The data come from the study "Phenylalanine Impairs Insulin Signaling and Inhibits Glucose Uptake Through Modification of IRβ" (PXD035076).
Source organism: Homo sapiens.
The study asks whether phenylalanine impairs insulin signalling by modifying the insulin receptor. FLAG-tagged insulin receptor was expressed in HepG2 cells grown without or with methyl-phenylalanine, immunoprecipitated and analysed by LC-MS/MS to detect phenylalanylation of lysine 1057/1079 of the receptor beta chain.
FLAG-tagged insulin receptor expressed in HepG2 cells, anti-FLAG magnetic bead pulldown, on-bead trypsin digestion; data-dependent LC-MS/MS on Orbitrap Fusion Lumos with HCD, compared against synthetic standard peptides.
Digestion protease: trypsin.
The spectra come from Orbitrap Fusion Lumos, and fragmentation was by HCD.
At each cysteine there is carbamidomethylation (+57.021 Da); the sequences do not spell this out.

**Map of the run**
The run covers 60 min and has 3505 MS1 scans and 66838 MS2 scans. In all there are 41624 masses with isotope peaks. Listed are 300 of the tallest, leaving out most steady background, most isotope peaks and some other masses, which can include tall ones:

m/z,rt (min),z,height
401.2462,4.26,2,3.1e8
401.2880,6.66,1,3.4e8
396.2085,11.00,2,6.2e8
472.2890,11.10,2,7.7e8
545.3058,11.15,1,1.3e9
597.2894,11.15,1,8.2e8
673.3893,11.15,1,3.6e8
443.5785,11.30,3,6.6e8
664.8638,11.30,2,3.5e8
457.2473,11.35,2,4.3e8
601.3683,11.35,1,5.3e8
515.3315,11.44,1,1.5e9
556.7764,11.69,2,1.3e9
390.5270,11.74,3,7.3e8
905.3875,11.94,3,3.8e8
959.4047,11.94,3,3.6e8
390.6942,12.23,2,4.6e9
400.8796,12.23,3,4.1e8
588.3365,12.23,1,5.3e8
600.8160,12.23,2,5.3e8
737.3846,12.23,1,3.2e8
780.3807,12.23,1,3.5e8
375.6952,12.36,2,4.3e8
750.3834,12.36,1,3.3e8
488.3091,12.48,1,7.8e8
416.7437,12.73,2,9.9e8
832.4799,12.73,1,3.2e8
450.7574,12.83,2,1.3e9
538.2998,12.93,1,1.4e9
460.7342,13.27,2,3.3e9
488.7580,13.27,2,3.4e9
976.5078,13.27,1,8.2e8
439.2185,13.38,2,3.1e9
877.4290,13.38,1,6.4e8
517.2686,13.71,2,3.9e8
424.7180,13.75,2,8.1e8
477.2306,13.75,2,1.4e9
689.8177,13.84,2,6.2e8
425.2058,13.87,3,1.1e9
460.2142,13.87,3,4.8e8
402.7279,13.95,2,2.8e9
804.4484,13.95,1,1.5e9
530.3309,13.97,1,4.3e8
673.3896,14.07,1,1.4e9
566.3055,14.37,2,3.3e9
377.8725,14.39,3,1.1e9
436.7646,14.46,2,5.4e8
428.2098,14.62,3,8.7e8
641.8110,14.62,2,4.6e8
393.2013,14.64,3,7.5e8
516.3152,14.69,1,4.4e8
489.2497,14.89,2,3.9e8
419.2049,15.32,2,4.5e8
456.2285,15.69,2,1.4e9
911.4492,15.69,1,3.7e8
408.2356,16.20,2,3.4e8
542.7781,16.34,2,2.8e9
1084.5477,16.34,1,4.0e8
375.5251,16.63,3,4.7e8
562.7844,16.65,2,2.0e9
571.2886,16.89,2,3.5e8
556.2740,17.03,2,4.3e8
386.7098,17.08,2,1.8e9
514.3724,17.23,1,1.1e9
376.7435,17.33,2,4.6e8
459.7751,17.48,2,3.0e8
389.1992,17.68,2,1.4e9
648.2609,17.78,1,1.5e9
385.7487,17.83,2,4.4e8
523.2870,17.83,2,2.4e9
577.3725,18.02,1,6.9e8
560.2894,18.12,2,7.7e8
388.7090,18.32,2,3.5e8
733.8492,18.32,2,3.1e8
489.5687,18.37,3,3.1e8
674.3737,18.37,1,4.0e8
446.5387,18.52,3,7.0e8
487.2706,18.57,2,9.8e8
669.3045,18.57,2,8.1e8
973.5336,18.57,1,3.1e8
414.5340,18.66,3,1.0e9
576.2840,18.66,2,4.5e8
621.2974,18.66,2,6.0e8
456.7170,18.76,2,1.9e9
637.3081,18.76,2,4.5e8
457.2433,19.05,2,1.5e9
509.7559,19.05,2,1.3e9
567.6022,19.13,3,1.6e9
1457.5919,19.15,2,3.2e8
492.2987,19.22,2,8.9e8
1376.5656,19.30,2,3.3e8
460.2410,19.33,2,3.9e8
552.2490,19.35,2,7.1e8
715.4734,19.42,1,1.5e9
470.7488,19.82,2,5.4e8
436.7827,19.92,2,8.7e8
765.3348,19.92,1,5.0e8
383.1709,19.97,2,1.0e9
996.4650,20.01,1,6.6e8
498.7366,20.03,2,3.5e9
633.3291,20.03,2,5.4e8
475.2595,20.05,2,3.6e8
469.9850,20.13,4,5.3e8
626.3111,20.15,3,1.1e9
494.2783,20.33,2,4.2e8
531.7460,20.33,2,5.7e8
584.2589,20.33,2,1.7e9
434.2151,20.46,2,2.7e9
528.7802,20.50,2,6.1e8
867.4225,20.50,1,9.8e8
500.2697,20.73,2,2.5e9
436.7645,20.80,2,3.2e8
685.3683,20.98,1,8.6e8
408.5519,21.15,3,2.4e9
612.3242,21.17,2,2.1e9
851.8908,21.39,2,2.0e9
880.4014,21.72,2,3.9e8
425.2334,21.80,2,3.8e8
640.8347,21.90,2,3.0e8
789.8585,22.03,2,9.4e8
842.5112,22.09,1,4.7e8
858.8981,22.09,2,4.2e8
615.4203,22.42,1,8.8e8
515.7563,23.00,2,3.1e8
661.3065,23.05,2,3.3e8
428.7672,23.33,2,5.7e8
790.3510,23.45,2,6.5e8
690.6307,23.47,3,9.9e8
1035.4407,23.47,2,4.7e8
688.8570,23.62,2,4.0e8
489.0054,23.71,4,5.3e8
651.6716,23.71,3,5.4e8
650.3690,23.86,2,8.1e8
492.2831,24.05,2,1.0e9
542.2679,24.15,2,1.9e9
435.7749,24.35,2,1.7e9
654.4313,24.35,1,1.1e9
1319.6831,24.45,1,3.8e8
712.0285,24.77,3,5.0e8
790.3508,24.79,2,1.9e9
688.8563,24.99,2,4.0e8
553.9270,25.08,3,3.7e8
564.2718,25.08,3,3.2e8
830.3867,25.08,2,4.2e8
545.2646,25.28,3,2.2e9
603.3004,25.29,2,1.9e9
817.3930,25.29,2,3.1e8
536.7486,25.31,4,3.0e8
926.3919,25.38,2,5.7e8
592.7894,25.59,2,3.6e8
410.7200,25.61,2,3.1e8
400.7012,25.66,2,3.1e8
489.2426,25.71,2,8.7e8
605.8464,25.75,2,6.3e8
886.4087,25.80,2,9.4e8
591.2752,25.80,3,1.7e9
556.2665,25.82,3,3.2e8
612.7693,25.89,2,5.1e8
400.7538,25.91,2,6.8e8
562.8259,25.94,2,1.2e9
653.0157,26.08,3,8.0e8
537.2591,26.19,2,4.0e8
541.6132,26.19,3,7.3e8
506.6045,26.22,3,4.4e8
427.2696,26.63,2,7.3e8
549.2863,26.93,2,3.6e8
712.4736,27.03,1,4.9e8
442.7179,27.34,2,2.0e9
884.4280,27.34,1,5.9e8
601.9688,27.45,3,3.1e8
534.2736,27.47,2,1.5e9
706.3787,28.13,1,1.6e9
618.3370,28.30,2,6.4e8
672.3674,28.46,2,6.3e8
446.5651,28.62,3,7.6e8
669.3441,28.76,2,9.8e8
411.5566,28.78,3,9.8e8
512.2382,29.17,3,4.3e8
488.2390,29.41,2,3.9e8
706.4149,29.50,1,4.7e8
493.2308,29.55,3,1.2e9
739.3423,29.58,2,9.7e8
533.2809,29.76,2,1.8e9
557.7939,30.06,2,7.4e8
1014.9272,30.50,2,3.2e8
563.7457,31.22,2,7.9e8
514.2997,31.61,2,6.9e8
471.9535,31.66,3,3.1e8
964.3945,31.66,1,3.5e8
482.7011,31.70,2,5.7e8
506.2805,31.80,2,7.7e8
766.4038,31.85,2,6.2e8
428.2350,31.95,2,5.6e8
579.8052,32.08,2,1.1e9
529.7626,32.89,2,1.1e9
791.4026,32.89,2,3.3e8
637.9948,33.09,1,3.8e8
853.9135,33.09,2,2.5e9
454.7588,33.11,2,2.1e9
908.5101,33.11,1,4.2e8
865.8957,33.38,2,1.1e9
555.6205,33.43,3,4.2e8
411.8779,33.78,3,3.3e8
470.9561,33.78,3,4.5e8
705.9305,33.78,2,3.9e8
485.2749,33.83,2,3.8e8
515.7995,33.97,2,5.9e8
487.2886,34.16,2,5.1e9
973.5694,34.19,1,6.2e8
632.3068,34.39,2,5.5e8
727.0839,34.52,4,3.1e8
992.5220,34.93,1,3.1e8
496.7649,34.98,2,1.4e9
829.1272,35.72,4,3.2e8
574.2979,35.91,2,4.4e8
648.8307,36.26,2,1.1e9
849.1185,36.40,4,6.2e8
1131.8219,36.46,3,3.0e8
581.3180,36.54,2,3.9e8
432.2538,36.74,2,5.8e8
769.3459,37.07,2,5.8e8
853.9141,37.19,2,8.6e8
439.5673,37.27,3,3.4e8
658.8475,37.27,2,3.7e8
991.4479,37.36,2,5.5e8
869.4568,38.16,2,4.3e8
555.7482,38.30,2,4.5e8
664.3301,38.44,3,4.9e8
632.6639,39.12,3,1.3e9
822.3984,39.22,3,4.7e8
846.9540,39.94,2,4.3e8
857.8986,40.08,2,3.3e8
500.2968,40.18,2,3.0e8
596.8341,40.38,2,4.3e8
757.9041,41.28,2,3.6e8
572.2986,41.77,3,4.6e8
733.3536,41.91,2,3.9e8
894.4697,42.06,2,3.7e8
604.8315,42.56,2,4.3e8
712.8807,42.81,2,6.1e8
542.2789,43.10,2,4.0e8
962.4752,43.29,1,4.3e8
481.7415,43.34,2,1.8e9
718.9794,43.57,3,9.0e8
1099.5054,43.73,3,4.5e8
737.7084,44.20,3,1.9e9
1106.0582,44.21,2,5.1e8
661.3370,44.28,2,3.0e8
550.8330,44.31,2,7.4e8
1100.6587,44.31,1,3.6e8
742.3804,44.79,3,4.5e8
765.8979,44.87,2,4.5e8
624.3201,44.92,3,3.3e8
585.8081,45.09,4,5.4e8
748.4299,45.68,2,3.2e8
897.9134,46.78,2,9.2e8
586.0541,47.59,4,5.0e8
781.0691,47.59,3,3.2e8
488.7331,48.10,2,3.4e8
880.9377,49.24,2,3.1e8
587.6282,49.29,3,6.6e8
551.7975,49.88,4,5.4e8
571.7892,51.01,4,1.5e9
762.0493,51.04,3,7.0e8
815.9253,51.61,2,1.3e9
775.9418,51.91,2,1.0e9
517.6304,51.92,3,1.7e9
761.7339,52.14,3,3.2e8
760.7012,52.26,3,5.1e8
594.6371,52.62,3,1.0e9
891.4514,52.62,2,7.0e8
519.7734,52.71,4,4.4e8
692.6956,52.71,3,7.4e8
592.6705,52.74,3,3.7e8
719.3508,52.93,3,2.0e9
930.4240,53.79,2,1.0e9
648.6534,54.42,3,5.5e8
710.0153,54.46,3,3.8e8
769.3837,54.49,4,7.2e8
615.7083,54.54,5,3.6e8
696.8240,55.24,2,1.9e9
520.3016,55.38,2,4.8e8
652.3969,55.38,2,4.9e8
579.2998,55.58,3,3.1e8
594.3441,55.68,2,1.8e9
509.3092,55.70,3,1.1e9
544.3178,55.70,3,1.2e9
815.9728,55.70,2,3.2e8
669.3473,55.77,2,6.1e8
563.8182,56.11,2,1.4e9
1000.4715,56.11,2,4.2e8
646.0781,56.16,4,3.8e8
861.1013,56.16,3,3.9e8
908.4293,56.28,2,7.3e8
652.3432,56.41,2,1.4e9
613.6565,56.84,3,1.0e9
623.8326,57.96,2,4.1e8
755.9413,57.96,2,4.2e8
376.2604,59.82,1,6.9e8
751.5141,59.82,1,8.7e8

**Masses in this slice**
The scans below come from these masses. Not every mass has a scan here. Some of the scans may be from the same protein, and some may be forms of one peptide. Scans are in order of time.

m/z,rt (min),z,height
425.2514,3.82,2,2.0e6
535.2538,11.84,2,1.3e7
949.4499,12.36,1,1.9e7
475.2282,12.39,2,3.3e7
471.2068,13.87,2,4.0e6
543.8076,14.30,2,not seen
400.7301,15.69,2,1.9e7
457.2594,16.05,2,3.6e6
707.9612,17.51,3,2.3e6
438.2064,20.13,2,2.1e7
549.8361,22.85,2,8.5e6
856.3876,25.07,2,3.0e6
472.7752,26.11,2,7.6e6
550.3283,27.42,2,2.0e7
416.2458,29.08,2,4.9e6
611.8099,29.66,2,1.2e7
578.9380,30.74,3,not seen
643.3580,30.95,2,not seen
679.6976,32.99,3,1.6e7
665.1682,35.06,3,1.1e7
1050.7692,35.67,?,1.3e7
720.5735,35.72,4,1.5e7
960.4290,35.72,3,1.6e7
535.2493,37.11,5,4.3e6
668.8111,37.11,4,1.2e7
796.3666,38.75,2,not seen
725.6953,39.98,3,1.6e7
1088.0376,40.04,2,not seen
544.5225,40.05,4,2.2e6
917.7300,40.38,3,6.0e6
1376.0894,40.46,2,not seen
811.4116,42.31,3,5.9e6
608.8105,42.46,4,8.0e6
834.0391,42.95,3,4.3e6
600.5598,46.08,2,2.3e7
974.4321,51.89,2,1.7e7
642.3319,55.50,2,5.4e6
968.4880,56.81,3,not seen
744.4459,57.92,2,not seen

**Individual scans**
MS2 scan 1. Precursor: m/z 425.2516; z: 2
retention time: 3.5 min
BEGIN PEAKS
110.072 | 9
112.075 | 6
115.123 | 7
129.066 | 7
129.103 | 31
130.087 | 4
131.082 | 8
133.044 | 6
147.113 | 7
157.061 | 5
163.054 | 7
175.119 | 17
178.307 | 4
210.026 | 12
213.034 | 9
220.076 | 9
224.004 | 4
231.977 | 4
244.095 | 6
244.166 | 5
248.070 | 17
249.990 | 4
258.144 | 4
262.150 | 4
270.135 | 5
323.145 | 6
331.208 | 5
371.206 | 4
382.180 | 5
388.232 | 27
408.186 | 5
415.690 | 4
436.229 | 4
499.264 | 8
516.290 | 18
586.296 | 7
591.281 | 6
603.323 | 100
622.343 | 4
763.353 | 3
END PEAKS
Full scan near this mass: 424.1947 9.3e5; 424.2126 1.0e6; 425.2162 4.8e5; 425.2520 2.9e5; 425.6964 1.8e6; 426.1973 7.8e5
Match: unidentified

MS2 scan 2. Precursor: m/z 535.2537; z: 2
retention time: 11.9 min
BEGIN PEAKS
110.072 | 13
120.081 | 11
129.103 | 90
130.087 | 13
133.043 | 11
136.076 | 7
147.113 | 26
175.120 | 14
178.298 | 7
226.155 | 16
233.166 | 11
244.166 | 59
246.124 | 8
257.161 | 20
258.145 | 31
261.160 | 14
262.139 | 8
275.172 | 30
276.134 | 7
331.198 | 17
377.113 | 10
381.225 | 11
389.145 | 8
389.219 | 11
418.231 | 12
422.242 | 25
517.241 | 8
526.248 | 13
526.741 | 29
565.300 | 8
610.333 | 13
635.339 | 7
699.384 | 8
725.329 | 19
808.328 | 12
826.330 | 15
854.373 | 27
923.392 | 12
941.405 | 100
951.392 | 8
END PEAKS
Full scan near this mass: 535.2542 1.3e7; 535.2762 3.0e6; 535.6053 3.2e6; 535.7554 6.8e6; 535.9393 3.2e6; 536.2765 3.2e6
Match: KSECFSSPK
How sure: almost certain, 99%
Fragment annotation: {"120.081": "immonium F", "129.103": "y1-H2O", "130.087": "y1-NH3", "133.043": "immonium C(cam)", "147.113": "y1", "226.155": "y2-H2O", "244.166": "y2", "331.198": "y3", "377.113": "internal SEC", "418.231": "y4", "526.248": "precursor-H2O²⁺", "526.741": "precursor-NH3²⁺", "565.300": "y5", "725.329": "y6", "808.328": "b7-H2O", "854.373": "y7", "923.392": "b8", "941.405": "y8"}

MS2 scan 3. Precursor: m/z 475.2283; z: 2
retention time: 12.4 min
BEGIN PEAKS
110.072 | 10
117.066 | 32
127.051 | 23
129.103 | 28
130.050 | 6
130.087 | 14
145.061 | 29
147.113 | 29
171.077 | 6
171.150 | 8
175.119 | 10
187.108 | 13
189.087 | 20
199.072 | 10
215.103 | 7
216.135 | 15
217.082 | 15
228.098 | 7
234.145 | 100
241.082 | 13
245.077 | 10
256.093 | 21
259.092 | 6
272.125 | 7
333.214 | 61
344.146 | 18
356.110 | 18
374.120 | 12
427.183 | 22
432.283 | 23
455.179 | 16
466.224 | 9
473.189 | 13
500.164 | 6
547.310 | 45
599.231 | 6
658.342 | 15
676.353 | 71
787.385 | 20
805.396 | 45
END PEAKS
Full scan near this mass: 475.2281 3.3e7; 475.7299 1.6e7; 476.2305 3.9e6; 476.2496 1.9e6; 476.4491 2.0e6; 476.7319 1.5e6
Match: GSEEDVVSK
How sure: almost certain, 99%
Fragment annotation: {"117.066": "a2", "127.051": "b2-H2O", "129.103": "y1-H2O", "130.087": "y1-NH3", "145.061": "b2", "147.113": "y1", "187.108": "internal VS", "189.087": "internal SE-CO", "199.072": "internal SE-H2O", "215.103": "internal DV", "216.135": "y2-H2O", "217.082": "internal SE", "234.145": "y2", "241.082": "internal EE-H2O", "245.077": "internal ED", "256.093": "b3-H2O", "259.092": "internal EE", "333.214": "y3", "344.146": "internal EDV", "356.110": "internal EED-H2O", "374.120": "internal EED", "432.283": "y4", "466.224": "precursor-H2O²⁺", "473.189": "internal EEDV", "500.164": "b5-H2O", "547.310": "y5", "599.231": "b6-H2O", "658.342": "y6-H2O", "676.353": "y6", "787.385": "y7-H2O", "805.396": "y7"}

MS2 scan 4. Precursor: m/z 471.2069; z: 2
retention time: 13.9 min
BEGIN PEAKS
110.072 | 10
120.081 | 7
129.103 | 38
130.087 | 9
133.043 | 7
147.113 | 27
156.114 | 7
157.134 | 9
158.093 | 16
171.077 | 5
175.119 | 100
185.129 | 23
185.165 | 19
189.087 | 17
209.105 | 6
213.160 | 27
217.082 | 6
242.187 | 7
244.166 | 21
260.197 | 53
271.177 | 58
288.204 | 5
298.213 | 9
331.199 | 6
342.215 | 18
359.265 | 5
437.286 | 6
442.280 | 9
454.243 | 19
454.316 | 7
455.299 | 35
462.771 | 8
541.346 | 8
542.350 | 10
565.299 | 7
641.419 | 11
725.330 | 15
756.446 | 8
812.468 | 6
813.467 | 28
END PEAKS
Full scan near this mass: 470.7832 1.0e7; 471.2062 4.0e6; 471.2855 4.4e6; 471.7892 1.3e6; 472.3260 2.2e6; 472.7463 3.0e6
Compared with scan 2, this peptide measures about 128.09 Da lighter. Recurring here: that scan's y1, y2, y3, y5 and y6.
Match: SECFSSPK
How sure: almost certain, 99%
Fragment annotation: {"120.081": "immonium F", "129.103": "y1-H2O", "130.087": "y1-NH3", "133.043": "immonium C(cam)", "147.113": "y1", "189.087": "a2", "217.082": "b2", "244.166": "y2", "331.199": "y3", "565.299": "y5", "725.330": "y6"}

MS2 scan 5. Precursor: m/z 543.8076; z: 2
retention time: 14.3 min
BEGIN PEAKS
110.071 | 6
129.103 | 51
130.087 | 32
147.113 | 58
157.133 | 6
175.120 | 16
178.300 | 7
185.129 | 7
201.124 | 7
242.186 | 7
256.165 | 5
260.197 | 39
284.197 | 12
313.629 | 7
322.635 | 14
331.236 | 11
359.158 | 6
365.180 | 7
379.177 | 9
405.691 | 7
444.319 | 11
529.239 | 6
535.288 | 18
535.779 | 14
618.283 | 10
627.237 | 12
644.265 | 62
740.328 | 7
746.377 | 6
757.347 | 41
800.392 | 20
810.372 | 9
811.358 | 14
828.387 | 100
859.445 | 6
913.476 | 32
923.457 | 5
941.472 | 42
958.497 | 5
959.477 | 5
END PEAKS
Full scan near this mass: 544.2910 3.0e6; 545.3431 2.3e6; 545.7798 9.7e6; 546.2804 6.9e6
Match: unidentified

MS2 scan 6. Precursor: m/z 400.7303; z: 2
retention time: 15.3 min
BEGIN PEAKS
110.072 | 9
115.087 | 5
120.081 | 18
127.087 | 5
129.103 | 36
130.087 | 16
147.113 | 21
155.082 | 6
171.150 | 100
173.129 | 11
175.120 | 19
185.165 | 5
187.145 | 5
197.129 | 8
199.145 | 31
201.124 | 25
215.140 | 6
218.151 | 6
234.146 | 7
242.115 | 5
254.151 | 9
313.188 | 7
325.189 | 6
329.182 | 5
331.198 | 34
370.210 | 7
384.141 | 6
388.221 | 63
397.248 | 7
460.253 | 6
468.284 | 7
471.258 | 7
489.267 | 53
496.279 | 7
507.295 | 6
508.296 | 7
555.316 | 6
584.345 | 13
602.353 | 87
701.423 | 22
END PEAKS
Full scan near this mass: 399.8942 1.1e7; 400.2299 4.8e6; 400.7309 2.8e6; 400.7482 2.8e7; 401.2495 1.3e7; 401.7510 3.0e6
Match: SLPATPSK
How sure: about even, 45%
Fragment annotation: {"129.103": "y1-H2O", "130.087": "y1-NH3", "147.113": "y1", "173.129": "a2", "201.124": "b2", "234.146": "y2", "313.188": "y3-H2O", "331.198": "y3"}
Likely also present: VVLTGPSK [z=2] - b2 199.145, y4 388.221, y5 489.267, y6 602.353, y7 701.423

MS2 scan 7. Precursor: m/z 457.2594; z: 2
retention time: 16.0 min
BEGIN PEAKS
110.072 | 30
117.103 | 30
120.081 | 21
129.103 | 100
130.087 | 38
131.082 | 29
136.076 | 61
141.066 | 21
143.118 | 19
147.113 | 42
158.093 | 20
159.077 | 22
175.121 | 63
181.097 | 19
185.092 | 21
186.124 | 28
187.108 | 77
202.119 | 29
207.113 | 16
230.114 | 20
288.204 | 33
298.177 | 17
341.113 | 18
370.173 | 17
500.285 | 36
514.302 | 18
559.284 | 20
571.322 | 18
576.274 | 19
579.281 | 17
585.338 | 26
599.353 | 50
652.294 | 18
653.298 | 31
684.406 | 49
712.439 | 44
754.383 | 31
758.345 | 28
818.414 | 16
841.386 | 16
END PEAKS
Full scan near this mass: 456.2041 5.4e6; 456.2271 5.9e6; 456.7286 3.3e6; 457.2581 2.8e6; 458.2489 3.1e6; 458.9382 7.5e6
Match: ASLAADIPR
How sure: highly likely, 85%
Next best: ASALADIPR (less likely, 10%)
The order of two neighbouring residues is in doubt.
Fragment annotation (best match): {"131.082": "a2", "141.066": "b2-H2O", "158.093": "y1-NH3", "159.077": "b2", "175.121": "y1", "500.285": "y4", "571.322": "y5"}

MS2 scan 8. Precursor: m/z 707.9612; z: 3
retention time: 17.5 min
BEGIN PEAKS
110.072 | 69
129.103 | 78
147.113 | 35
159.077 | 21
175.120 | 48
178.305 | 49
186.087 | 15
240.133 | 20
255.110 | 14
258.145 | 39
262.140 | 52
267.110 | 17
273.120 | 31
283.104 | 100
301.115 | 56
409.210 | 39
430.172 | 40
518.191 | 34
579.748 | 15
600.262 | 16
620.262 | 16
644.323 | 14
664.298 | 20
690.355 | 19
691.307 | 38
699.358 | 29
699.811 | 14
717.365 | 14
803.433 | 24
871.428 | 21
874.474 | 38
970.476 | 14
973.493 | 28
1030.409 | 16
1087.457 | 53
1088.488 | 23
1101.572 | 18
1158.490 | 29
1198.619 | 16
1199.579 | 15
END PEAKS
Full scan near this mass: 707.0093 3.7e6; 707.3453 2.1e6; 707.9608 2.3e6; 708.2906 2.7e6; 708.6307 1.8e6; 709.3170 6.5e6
Match: none found

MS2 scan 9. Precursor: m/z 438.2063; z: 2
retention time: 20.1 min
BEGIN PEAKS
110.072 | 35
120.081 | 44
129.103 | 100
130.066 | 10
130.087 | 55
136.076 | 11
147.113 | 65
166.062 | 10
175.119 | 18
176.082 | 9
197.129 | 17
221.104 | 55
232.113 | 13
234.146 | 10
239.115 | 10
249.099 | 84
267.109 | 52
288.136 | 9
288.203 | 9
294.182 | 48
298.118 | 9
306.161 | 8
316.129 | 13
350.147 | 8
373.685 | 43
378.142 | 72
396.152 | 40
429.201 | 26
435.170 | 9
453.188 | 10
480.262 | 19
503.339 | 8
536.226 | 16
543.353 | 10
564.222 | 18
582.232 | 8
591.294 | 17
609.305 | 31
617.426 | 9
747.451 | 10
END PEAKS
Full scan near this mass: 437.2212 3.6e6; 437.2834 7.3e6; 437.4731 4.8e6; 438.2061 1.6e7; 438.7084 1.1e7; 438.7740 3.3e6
Match: EHNSNFK
How sure: highly likely, 95%
Fragment annotation: {"110.072": "immonium H", "120.081": "immonium F", "129.103": "y1-H2O", "130.087": "y1-NH3", "147.113": "y1", "239.115": "a2", "249.099": "b2-H2O", "267.109": "b2", "294.182": "y2", "298.118": "internal NSN-H2O", "316.129": "internal NSN", "373.685": "y6²⁺", "429.201": "precursor-H2O²⁺", "453.188": "internal HNSN", "564.222": "b5-H2O", "582.232": "b5", "591.294": "y5-H2O", "609.305": "y5"}

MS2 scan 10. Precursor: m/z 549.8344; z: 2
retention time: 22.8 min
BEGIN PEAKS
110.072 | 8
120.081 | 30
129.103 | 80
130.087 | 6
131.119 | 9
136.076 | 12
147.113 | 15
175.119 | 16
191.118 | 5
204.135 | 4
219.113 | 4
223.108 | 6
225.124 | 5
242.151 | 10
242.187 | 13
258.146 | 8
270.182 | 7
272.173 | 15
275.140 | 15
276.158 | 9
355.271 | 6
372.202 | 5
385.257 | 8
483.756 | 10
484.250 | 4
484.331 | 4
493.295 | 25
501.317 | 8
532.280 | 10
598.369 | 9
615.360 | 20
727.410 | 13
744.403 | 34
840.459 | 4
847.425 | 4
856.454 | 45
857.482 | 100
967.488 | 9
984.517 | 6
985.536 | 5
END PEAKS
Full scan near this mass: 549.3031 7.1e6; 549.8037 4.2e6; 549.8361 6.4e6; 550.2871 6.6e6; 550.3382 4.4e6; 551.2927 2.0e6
Match: LKLENGGLVR
How sure: almost certain, 99%
Fragment annotation: {"175.119": "y1", "242.187": "b2", "270.182": "internal GLV", "355.271": "b3", "493.295": "y9²⁺", "501.317": "y5", "615.360": "y6", "744.403": "y7", "840.459": "y8-NH3", "857.482": "y8"}
Likely also present: IQEENVIPR [z=2] - b2 242.151, y2 272.173, y3 385.257, y5 598.369, y6 727.410, y7 856.454, y8 984.517

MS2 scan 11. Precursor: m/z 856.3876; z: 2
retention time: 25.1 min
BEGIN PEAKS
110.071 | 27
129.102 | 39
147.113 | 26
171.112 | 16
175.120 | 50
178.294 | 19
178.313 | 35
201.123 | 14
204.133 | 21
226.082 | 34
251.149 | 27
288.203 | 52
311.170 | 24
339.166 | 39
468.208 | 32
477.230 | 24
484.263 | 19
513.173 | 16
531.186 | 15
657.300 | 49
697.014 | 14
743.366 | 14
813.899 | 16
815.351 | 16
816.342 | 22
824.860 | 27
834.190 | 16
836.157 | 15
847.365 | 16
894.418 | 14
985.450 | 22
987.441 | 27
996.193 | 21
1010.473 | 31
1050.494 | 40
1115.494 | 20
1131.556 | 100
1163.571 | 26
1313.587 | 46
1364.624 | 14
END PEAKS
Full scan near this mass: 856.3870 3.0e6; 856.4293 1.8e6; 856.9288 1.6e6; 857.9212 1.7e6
Match: EAM(ox)NSICQTALSADGK
How sure: highly likely, 90%
Fragment annotation: {"129.102": "y1-H2O", "147.113": "y1", "204.133": "y2", "477.230": "y5", "531.186": "b5-H2O", "1050.494": "y10", "1163.571": "y11"}

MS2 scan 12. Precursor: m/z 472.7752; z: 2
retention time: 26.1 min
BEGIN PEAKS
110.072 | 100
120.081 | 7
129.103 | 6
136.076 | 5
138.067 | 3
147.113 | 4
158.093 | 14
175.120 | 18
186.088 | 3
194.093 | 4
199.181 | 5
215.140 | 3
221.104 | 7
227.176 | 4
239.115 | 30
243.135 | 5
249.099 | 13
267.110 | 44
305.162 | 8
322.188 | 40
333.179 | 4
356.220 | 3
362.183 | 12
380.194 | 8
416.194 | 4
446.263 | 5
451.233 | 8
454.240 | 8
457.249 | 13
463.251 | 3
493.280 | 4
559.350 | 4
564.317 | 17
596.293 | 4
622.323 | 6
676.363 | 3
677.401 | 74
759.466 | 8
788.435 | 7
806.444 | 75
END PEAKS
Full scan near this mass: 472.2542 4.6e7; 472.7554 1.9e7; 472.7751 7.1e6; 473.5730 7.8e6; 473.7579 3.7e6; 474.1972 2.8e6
Match: NASLLLGEK
How sure: highly likely, 90%
Fragment annotation: {"129.103": "y1-H2O", "147.113": "y1", "158.093": "a2", "186.088": "b2", "333.179": "y3", "446.263": "y4", "559.350": "y5", "759.466": "y7"}

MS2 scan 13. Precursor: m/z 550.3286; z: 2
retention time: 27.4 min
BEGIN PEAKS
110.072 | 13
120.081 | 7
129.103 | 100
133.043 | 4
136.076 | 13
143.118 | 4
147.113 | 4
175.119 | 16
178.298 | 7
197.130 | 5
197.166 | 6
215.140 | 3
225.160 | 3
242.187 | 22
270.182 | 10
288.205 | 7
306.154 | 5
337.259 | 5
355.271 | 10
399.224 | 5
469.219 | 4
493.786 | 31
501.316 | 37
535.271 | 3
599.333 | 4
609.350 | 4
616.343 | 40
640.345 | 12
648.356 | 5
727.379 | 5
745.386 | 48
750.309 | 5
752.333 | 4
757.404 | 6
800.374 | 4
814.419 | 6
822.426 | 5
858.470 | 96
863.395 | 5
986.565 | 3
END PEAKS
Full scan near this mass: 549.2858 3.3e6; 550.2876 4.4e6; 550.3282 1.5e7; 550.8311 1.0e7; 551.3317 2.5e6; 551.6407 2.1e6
Against scan 10, the neutral mass is about 0.99 Da heavier. Shared peaks include scan 10's b2, b3, y1 and y5. Shifted by that mass, divided by the ion's charge: scan 10's y6 to 616.343, y7 to 745.386, y8 to 858.470, y9²⁺ to 493.786.
Match: LKLEN(deam)GGLVR
How sure: almost certain, 99%
Fragment annotation: {"175.119": "y1", "225.160": "b2-NH3", "242.187": "b2", "270.182": "internal GLV", "337.259": "b3-H2O", "355.271": "b3", "493.786": "y9²⁺", "501.316": "y5", "616.343": "y6", "727.379": "y7-H2O", "745.386": "y7", "858.470": "y8", "986.565": "y9"}

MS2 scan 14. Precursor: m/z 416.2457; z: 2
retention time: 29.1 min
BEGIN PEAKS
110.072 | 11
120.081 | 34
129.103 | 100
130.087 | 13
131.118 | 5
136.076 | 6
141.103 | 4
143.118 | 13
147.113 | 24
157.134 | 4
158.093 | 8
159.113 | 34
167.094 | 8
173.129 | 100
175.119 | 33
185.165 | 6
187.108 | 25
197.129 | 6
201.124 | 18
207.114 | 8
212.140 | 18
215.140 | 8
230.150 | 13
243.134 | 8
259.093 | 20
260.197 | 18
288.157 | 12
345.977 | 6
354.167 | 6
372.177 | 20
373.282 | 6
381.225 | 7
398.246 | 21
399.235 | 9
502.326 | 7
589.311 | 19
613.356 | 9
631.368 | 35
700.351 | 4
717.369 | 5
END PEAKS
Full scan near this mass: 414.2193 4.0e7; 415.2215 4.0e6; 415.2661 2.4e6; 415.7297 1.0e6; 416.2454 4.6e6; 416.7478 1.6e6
Match: SLEEILK
How sure: about even, 50%
Next best: SLEELIK (about even, 50%)
Leucine and isoleucine cannot be told apart here.
Fragment annotation (best match): {"129.103": "y1-H2O", "130.087": "y1-NH3", "147.113": "y1", "173.129": "a2", "201.124": "b2", "260.197": "y2", "354.167": "internal LEE-H2O", "372.177": "internal LEE", "373.282": "y3", "502.326": "y4", "613.356": "y5-H2O", "631.368": "y5"}

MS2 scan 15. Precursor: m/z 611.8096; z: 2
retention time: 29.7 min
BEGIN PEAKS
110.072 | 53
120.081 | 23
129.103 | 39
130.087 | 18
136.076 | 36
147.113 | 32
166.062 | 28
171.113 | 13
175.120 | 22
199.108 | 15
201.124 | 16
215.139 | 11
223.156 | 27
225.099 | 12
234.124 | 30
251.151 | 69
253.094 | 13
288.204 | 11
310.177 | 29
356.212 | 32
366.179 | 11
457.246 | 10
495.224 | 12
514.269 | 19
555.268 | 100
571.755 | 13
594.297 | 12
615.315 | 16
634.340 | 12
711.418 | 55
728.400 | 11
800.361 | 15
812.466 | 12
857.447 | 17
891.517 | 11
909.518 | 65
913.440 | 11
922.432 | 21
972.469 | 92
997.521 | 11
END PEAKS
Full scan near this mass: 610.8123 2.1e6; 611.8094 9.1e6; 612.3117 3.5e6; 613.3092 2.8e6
Match: LHEEEKFYK
How sure: almost certain, 99%
Fragment annotation: {"110.072": "immonium H", "120.081": "immonium F", "129.103": "y1-H2O", "130.087": "y1-NH3", "136.076": "immonium Y", "147.113": "y1", "223.156": "a2", "251.151": "b2", "310.177": "y2", "457.246": "y3", "555.268": "y8²⁺", "913.440": "b7", "972.469": "y7"}

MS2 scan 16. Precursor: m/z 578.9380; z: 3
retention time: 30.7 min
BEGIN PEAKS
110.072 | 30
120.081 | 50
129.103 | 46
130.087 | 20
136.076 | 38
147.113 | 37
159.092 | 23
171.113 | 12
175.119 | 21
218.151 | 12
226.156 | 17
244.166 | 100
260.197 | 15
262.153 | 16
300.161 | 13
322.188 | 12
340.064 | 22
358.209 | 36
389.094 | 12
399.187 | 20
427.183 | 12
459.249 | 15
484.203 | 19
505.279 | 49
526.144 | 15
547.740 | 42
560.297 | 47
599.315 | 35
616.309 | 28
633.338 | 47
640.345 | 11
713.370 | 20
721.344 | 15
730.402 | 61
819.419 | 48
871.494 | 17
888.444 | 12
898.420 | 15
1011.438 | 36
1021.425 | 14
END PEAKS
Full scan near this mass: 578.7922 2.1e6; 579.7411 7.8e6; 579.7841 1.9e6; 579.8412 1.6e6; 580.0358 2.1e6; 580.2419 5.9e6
Match: unassigned

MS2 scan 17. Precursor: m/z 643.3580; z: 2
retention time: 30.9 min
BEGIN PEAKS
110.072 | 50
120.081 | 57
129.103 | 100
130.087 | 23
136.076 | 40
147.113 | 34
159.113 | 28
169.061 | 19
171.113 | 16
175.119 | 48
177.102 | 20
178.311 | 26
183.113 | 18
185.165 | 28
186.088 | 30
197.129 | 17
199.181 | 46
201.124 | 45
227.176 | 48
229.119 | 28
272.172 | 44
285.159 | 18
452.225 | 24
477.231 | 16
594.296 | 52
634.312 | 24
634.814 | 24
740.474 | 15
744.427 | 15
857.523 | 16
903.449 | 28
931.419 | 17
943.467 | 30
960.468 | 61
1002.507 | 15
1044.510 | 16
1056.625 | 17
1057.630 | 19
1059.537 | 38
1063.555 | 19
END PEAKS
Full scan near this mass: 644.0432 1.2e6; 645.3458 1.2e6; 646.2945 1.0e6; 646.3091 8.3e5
Match: ILVGPSEIGDASK
How sure: highly likely, 90%
Fragment annotation: {"129.103": "y1-H2O", "130.087": "y1-NH3", "147.113": "y1", "199.181": "a2", "227.176": "b2", "452.225": "y9²⁺", "477.231": "y5", "903.449": "y9", "960.468": "y10", "1059.537": "y11"}

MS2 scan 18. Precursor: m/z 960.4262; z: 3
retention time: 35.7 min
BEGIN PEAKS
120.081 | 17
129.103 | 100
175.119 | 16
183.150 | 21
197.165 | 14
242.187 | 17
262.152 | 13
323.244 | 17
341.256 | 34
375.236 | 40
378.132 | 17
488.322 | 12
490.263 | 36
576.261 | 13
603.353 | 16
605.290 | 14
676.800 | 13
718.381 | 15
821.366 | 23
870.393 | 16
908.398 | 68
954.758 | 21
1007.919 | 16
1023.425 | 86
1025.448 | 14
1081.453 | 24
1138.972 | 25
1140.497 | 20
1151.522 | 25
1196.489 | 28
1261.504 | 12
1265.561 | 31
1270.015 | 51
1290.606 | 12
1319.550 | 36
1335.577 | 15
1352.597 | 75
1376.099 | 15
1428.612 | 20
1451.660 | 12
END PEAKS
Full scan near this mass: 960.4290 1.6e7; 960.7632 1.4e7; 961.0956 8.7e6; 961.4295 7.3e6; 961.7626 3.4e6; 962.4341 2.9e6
Match: KLVFDDFCDSSNVSNKDSSEDDISR
How sure: almost certain, 99%
Fragment annotation: {"120.081": "immonium F", "175.119": "y1", "242.187": "b2", "262.152": "y2", "323.244": "b3-H2O", "341.256": "b3", "375.236": "y3", "378.132": "internal FDD", "488.322": "b4", "490.263": "y4", "576.261": "y10²⁺", "603.353": "b5", "605.290": "y5", "676.800": "y12²⁺", "718.381": "b6", "821.366": "y7", "870.393": "y16²⁺", "908.398": "y8", "954.758": "precursor-NH3³⁺", "1007.919": "y18²⁺", "1023.425": "y9", "1081.453": "y19²⁺", "1138.972": "y20²⁺", "1140.497": "b9", "1151.522": "y10", "1196.489": "y21²⁺", "1261.504": "y22-NH3²⁺", "1265.561": "y11", "1270.015": "y22²⁺", "1319.550": "y23²⁺", "1335.577": "y12-NH3", "1352.597": "y12", "1376.099": "y24²⁺", "1428.612": "b12", "1451.660": "y13"}

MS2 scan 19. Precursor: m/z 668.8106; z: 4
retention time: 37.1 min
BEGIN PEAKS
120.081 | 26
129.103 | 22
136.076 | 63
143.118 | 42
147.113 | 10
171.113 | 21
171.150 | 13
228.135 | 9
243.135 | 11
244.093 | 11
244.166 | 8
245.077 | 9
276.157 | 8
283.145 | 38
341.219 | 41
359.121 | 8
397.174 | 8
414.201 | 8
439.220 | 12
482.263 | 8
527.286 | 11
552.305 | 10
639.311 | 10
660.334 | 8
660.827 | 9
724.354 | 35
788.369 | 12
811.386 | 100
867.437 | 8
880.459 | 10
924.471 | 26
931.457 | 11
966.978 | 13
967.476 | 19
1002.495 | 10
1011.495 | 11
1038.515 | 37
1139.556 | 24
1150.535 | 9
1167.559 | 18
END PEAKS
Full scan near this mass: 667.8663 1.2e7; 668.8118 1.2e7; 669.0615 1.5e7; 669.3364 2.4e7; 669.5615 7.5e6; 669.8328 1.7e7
Match: YFDENAAEDFEKHESVEYKPPK
How sure: highly likely, 90%
Fragment annotation: {"120.081": "immonium F", "129.103": "y1-H2O", "136.076": "immonium Y", "147.113": "y1", "171.113": "y3²⁺", "244.166": "y2", "283.145": "a2", "341.219": "y3", "359.121": "internal DEN", "931.457": "y15²⁺", "966.978": "y16²⁺", "967.476": "y16²⁺ M+1", "1002.495": "y17²⁺"}
Likely also present: VVGAMQLYSVDR [z=2] - y5 639.311, y7 880.459, y8 1011.495, y10 1139.556

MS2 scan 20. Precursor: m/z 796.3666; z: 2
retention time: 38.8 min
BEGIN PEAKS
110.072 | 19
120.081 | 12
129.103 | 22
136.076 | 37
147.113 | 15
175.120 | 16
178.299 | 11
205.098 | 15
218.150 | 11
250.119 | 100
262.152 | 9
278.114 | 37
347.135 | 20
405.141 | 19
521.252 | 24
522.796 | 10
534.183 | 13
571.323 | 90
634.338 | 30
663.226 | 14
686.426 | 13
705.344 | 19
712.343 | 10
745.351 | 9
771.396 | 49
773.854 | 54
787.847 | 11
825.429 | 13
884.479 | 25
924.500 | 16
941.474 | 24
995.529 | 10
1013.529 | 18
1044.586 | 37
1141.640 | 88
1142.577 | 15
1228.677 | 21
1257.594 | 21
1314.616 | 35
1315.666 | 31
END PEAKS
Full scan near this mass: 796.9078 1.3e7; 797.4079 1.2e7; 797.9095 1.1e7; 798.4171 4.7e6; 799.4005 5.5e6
Match: unassigned

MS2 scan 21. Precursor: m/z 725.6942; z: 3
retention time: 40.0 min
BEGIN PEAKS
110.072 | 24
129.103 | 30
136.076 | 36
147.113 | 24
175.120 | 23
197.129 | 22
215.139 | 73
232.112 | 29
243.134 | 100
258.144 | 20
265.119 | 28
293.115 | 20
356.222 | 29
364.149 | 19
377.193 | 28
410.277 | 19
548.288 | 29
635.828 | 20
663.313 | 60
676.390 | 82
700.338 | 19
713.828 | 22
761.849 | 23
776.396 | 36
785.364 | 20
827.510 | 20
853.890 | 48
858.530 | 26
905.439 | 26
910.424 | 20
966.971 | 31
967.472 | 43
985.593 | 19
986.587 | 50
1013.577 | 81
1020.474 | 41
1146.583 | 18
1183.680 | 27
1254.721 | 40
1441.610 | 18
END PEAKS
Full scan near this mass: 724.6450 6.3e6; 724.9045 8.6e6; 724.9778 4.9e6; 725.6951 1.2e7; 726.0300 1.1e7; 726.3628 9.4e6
Match: LELLHKEYEDEIDCLQK
How sure: almost certain, 99%
Fragment annotation: {"110.072": "immonium H", "129.103": "y1-H2O", "136.076": "immonium Y", "147.113": "y1", "215.139": "a2", "243.134": "b2", "258.144": "y2-NH3", "265.119": "internal EY-CO", "293.115": "internal EY", "356.222": "b3", "548.288": "y4", "635.828": "b10²⁺", "663.313": "y5", "700.338": "b11²⁺", "776.396": "y6", "785.364": "y12²⁺", "853.890": "y13²⁺", "905.439": "y7", "910.424": "y14²⁺", "966.971": "y15²⁺", "967.472": "y15²⁺ M+1", "1020.474": "y8", "1441.610": "y11"}
Likely also present: VPAGIGEQAIVQIR [z=2] - y1 175.120, b2 197.129, y7 827.510, y9 1013.577, y11 1183.680, y12 1254.721

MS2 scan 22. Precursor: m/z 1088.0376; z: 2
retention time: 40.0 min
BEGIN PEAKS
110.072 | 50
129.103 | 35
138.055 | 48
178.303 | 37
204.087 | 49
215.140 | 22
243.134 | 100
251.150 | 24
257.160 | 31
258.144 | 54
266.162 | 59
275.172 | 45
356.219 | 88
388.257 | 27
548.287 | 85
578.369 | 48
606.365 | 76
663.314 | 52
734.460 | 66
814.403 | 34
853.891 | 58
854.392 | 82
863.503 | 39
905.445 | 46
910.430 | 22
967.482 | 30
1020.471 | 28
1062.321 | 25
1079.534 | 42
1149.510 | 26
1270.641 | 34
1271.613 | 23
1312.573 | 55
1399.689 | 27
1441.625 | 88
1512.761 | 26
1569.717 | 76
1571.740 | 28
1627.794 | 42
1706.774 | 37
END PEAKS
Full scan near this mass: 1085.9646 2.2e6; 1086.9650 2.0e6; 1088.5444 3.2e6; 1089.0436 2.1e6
The same neutral mass as scan 21, at another charge and at about the same time. Recurring here: scan 21's b3, y4, y5, y7, y8, y11, y13²⁺ and y14²⁺.
Match: LELLHKEYEDEIDCLQK
How sure: almost certain, 99%
Fragment annotation: {"110.072": "immonium H", "129.103": "y1-H2O", "215.140": "a2", "243.134": "b2", "251.150": "internal LH", "257.160": "y2-H2O", "258.144": "y2-NH3", "266.162": "internal HK", "275.172": "y2", "356.219": "b3", "388.257": "y3", "548.287": "y4", "578.369": "a5", "606.365": "b5", "663.314": "y5", "734.460": "b6", "814.403": "b13²⁺", "853.891": "y13²⁺", "854.392": "y13²⁺ M+1", "863.503": "b7", "905.445": "y7", "910.430": "y14²⁺", "1020.471": "y8", "1079.534": "precursor-NH3²⁺", "1149.510": "y9", "1270.641": "b10", "1312.573": "y10", "1399.689": "b11", "1441.625": "y11", "1512.761": "b12", "1569.717": "y12", "1627.794": "b13", "1706.774": "y13"}

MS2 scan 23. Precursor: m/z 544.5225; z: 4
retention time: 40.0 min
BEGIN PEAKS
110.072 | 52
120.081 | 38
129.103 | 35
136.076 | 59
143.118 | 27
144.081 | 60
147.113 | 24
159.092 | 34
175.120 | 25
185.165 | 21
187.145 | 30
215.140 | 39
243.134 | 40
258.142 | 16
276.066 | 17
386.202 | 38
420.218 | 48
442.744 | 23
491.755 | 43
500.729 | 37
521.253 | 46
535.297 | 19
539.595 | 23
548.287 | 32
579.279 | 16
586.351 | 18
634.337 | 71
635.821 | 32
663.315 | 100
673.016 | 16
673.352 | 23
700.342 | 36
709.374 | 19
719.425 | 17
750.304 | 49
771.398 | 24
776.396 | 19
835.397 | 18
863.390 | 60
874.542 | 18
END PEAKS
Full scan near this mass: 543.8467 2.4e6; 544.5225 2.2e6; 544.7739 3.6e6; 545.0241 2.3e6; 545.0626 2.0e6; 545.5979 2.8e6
Same neutral mass as scan 21, at another charge and at about the same time. Recurring here: that scan's b2, b10²⁺, b11²⁺, y1, y4, y5 and y6.
Match: LELLHKEYEDEIDCLQK
How sure: highly likely, 90%
Fragment annotation: {"110.072": "immonium H", "129.103": "y1-H2O", "136.076": "immonium Y", "147.113": "y1", "215.140": "a2", "243.134": "b2", "548.287": "y4", "635.821": "b10²⁺", "663.315": "y5", "700.342": "b11²⁺", "776.396": "y6"}
Likely also present: RYGDEELHLCVSR [z=3] - y1 175.120, y4 521.253, y5 634.337, b6 750.304, y6 771.398, b7 863.390

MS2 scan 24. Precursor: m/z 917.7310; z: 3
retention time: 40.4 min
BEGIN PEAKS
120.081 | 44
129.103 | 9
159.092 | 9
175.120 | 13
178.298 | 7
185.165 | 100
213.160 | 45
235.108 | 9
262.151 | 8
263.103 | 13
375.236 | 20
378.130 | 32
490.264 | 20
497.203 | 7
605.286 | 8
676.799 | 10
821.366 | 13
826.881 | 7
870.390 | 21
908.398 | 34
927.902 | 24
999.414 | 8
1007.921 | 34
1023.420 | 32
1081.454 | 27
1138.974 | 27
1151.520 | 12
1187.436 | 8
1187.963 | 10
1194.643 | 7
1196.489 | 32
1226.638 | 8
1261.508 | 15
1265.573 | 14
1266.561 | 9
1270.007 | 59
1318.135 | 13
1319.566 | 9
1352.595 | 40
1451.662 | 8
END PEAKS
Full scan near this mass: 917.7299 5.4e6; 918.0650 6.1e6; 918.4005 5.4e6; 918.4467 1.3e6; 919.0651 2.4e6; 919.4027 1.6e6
Compared with scan 18, this peptide measures about 128.09 Da lighter. The peaks in common include scan 18's y12²⁺, y13, y16²⁺, y18²⁺, y19²⁺, y20²⁺, y21²⁺ and y22²⁺.
Match: LVFDDFCDSSNVSNKDSSEDDISR
How sure: almost certain, 99%
Fragment annotation: {"120.081": "immonium F", "175.120": "y1", "185.165": "a2", "213.160": "b2", "235.108": "internal FD-CO", "262.151": "y2", "263.103": "internal FD", "375.236": "y3", "378.130": "internal FDD", "490.264": "y4", "605.286": "y5", "676.799": "y12²⁺", "821.366": "y7", "826.881": "y15²⁺", "870.390": "y16²⁺", "908.398": "y8", "927.902": "y17²⁺", "999.414": "y18-NH3²⁺", "1007.921": "y18²⁺", "1023.420": "y9", "1081.454": "y19²⁺", "1138.974": "y20²⁺", "1151.520": "y10", "1187.963": "y21-NH3²⁺", "1196.489": "y21²⁺", "1261.508": "y22-NH3²⁺", "1265.573": "y11", "1270.007": "y22²⁺", "1352.595": "y12", "1451.662": "y13"}

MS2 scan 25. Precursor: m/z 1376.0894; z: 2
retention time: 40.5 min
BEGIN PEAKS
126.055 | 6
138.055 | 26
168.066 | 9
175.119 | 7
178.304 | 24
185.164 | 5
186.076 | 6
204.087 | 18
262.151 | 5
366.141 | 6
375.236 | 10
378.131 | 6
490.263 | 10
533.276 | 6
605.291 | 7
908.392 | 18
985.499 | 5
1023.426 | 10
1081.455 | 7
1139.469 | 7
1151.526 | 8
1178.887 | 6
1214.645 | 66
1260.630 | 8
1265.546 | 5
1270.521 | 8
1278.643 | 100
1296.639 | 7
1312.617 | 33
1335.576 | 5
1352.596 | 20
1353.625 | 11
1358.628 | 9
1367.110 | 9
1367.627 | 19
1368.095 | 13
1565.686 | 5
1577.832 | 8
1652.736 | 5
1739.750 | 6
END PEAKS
Same neutral mass as scan 24, in a different charge state and at about the same time. Recurring here: that scan's y4, y5, y8, y9, y10, y11, y12 and y19²⁺.
Match: LVFDDFCDSSNVSNKDSSEDDISR
How sure: almost certain, 99%
Fragment annotation: {"175.119": "y1", "185.164": "a2", "262.151": "y2", "375.236": "y3", "378.131": "internal FDD", "490.263": "y4", "605.291": "y5", "908.392": "y8", "1023.426": "y9", "1081.455": "y19²⁺", "1151.526": "y10", "1265.546": "y11", "1335.576": "y12-NH3", "1352.596": "y12", "1565.686": "y14", "1652.736": "y15", "1739.750": "y16"}

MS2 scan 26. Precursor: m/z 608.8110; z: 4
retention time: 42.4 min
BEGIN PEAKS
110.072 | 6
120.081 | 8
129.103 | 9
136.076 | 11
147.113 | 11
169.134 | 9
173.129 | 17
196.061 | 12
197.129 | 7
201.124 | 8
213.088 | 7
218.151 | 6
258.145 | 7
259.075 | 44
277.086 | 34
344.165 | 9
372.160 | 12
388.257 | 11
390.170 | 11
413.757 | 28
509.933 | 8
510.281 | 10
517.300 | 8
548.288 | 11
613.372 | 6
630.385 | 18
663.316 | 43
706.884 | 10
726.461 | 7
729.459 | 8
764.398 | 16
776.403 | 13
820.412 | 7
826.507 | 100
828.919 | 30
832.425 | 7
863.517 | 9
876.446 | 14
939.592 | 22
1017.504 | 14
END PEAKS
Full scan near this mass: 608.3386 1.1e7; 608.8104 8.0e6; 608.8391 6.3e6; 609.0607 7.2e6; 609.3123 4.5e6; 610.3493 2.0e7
Against scan 23, the neutral mass is about 257.15 Da heavier. Shared peaks include that scan's y1, y4, y5 and y6. Moved by the same mass, divided by the ion's charge: that scan's b10²⁺ to 764.398 (b12²⁺ here), b11²⁺ to 828.919 (b13²⁺ here).
Match: TRLELLHKEYEDEIDCLQK
How sure: almost certain, 99%
Fragment annotation: {"110.072": "immonium H", "129.103": "y1-H2O", "136.076": "immonium Y", "147.113": "y1", "258.145": "y2-NH3", "388.257": "y3", "509.933": "b12³⁺", "548.288": "y4", "613.372": "b5", "663.316": "y5", "706.884": "b11²⁺", "726.461": "b6", "764.398": "b12²⁺", "776.403": "y6", "820.412": "b13-NH3²⁺", "828.919": "b13²⁺", "863.517": "b7"}
Likely also present: EM(ox)LPVLEAVAK [z=2] - y2 218.151, b2 277.086, b3 390.170, y5 517.300, y6 630.385, y8 826.507, y9 939.592

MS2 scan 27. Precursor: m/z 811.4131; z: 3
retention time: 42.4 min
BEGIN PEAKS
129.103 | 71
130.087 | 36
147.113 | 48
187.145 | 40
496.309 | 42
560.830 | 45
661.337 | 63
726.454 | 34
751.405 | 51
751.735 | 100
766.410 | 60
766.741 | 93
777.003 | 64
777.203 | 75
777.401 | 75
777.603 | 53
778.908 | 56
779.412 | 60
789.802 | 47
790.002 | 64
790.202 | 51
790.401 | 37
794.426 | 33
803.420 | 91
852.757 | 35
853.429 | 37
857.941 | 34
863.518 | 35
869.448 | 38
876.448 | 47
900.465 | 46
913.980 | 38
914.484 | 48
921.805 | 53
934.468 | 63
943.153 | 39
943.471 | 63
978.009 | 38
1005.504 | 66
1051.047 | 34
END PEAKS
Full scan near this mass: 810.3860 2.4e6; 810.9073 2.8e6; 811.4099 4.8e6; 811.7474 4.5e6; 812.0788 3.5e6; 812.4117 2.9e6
Same neutral mass as scan 26, at another charge and at about the same time. The peaks in common include scan 26's b6, b7 and y1.
Match: TRLELLHKEYEDEIDCLQK
How sure: highly likely, 90%
Fragment annotation: {"129.103": "y1-H2O", "130.087": "y1-NH3", "147.113": "y1", "496.309": "b8²⁺", "560.830": "b9²⁺", "726.454": "b6", "863.518": "b7", "876.448": "b14-H2O²⁺", "934.468": "b15-NH3²⁺"}

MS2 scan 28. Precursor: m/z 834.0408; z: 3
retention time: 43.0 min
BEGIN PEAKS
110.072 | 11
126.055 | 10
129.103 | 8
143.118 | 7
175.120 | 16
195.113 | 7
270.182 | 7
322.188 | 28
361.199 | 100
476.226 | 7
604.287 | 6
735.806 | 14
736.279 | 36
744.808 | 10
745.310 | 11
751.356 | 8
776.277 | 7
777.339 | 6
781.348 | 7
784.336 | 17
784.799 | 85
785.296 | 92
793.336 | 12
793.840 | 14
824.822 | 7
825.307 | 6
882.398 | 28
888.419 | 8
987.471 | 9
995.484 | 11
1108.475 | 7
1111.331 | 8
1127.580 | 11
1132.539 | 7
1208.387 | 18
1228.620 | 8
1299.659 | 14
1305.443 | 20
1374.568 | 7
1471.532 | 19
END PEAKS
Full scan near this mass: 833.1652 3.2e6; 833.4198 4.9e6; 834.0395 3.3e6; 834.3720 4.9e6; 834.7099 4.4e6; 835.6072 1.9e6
Match: VANY(ph)CSTHLLEHITTNEDFR
How sure: more likely than not, 80%
Next best: VANYCS(ph)THLLEHITTNEDFR (less likely, 5%)
Same sequence; the site is what is uncertain.
Fragment annotation (best match): {"110.072": "immonium H", "143.118": "a2", "175.120": "y1", "322.188": "y2", "744.808": "b12-NH3²⁺", "745.310": "b12-NH3²⁺ M+1", "777.339": "y18³⁺", "781.348": "y6", "882.398": "y7", "995.484": "y8", "1108.475": "y17²⁺", "1132.539": "y9"}

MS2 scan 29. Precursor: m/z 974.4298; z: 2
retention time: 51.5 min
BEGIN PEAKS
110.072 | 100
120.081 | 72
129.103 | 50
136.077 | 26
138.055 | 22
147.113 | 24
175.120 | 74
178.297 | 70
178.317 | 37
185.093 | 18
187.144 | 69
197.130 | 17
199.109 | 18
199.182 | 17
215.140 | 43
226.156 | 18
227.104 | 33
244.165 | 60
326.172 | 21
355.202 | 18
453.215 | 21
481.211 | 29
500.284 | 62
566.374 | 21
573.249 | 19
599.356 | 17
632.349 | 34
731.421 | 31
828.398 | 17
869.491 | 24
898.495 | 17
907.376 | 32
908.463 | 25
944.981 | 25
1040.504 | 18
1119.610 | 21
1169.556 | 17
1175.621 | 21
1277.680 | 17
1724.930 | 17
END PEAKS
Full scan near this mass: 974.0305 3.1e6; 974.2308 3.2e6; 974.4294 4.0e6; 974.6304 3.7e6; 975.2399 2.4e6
Match: none found

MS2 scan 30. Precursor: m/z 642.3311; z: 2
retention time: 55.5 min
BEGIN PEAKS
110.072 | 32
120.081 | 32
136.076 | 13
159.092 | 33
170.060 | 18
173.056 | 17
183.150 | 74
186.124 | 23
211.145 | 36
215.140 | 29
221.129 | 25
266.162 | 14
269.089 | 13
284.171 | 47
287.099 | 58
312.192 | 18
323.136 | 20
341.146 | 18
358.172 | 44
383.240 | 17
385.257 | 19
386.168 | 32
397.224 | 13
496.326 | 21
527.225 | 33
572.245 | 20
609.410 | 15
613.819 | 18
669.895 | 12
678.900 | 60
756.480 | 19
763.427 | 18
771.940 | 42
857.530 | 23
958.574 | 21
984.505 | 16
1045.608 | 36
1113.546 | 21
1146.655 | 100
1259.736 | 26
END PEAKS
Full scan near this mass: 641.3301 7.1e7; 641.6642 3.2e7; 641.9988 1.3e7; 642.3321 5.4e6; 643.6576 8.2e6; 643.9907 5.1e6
Match: unknown

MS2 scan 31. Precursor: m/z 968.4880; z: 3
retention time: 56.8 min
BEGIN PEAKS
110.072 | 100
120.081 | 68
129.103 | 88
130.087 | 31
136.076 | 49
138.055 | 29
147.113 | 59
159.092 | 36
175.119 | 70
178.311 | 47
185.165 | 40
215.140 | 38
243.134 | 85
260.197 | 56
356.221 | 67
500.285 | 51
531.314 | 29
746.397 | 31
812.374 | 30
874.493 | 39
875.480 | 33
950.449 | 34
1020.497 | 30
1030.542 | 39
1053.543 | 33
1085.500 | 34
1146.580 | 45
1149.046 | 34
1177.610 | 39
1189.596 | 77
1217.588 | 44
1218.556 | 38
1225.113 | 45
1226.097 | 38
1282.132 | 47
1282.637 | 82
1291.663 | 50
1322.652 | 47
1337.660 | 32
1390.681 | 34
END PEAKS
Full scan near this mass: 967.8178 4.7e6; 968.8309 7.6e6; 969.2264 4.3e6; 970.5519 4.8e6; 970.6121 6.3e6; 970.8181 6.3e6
Match: LELLHKEYEDEIDCLQKEVEELK via the M+1 peak
How sure: highly likely, 90%
Fragment annotation: {"110.072": "immonium H", "129.103": "y1-H2O", "130.087": "y1-NH3", "136.076": "immonium Y", "147.113": "y1", "215.140": "a2", "243.134": "b2", "260.197": "y2", "356.221": "b3", "746.397": "y6", "874.493": "y7", "1020.497": "y16²⁺", "1149.046": "y18²⁺", "1217.588": "y19²⁺", "1390.681": "y11"}

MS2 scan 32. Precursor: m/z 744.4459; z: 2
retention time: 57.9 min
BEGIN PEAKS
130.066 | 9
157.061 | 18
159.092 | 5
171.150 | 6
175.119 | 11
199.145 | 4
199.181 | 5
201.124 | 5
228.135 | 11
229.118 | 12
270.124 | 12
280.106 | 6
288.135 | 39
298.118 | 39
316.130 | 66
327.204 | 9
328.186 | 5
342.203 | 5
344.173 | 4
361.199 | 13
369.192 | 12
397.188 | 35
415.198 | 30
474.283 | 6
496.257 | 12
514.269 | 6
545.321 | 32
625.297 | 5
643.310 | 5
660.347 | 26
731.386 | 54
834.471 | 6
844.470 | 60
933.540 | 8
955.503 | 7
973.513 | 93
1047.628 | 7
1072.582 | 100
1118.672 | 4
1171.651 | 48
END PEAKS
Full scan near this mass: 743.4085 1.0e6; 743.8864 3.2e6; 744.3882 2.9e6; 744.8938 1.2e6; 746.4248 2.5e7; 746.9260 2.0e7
Match: LISQIVSSITASLR
How sure: less likely, 35%
Fragment annotation: {"175.119": "y1", "199.181": "a2", "834.471": "y8", "933.540": "y9"}

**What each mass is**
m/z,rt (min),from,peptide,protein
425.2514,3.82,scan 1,unlabelled,-
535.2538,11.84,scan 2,KSECFSSPK,OBI1
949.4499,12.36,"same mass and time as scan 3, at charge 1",GSEEDVVSK,OBI1
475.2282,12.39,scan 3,GSEEDVVSK,OBI1
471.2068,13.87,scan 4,SECFSSPK,OBI1
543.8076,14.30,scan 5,unlabelled,-
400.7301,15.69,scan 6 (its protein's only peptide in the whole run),SLPATPSK (only a guess),"LRRC27, if the peptide is right (rests on one peptide)"
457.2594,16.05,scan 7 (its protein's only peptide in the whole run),ASLAADIPR,CLYBL (rests on one peptide)
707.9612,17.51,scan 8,unlabelled,-
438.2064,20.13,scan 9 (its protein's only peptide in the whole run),EHNSNFK,SGCB (rests on one peptide)
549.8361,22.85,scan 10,LKLENGGLVR,OBI1
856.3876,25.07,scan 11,EAM(ox)NSICQTALSADGK,OBI1
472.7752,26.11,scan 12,NASLLLGEK,HDX
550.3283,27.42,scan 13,LKLEN(deam)GGLVR,OBI1
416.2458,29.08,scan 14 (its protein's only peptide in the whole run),SLEEILK (I or L uncertain),UTRN (or a close relative) (rests on one peptide)
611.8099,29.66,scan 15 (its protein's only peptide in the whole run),LHEEEKFYK,ZNF445 (rests on one peptide)
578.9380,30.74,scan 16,unlabelled,-
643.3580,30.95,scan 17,ILVGPSEIGDASK,FLNC
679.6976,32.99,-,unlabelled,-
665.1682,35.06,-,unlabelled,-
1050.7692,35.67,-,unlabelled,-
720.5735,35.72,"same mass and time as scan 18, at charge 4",KLVFDDFCDSSNVSNKDSSEDDISR,OBI1
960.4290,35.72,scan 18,KLVFDDFCDSSNVSNKDSSEDDISR,OBI1
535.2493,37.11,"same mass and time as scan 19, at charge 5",YFDENAAEDFEKHESVEYKPPK,USP15
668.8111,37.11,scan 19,YFDENAAEDFEKHESVEYKPPK,USP15
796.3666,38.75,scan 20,unlabelled,-
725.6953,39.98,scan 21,LELLHKEYEDEIDCLQK,OBI1
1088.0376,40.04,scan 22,LELLHKEYEDEIDCLQK,OBI1
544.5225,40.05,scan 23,LELLHKEYEDEIDCLQK,OBI1
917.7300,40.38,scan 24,LVFDDFCDSSNVSNKDSSEDDISR,OBI1
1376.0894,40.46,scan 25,LVFDDFCDSSNVSNKDSSEDDISR,OBI1
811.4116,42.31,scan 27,TRLELLHKEYEDEIDCLQK,OBI1
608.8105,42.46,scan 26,TRLELLHKEYEDEIDCLQK,OBI1
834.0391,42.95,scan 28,VANY(ph)CSTHLLEHITTNEDFR (site uncertain),PPM1B
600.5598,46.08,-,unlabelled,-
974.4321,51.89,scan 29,unlabelled,-
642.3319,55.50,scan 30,unlabelled,-
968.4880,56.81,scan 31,LELLHKEYEDEIDCLQKEVEELK via the M+1 peak,OBI1
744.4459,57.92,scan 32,LISQIVSSITASLR (only a guess),-

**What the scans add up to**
- Scans 2, 3, 4, 10, 11, 13, 18, 21, 22, 23, 24, 25, 26, 27 and 31: 10 peptides of ORC ubiquitin ligase 1 (OBI1, Q5W0B1). These scans cover residues 90-114, 188-197, 265-280, 284-292, 425-449 and 455-463 of its 726 residues.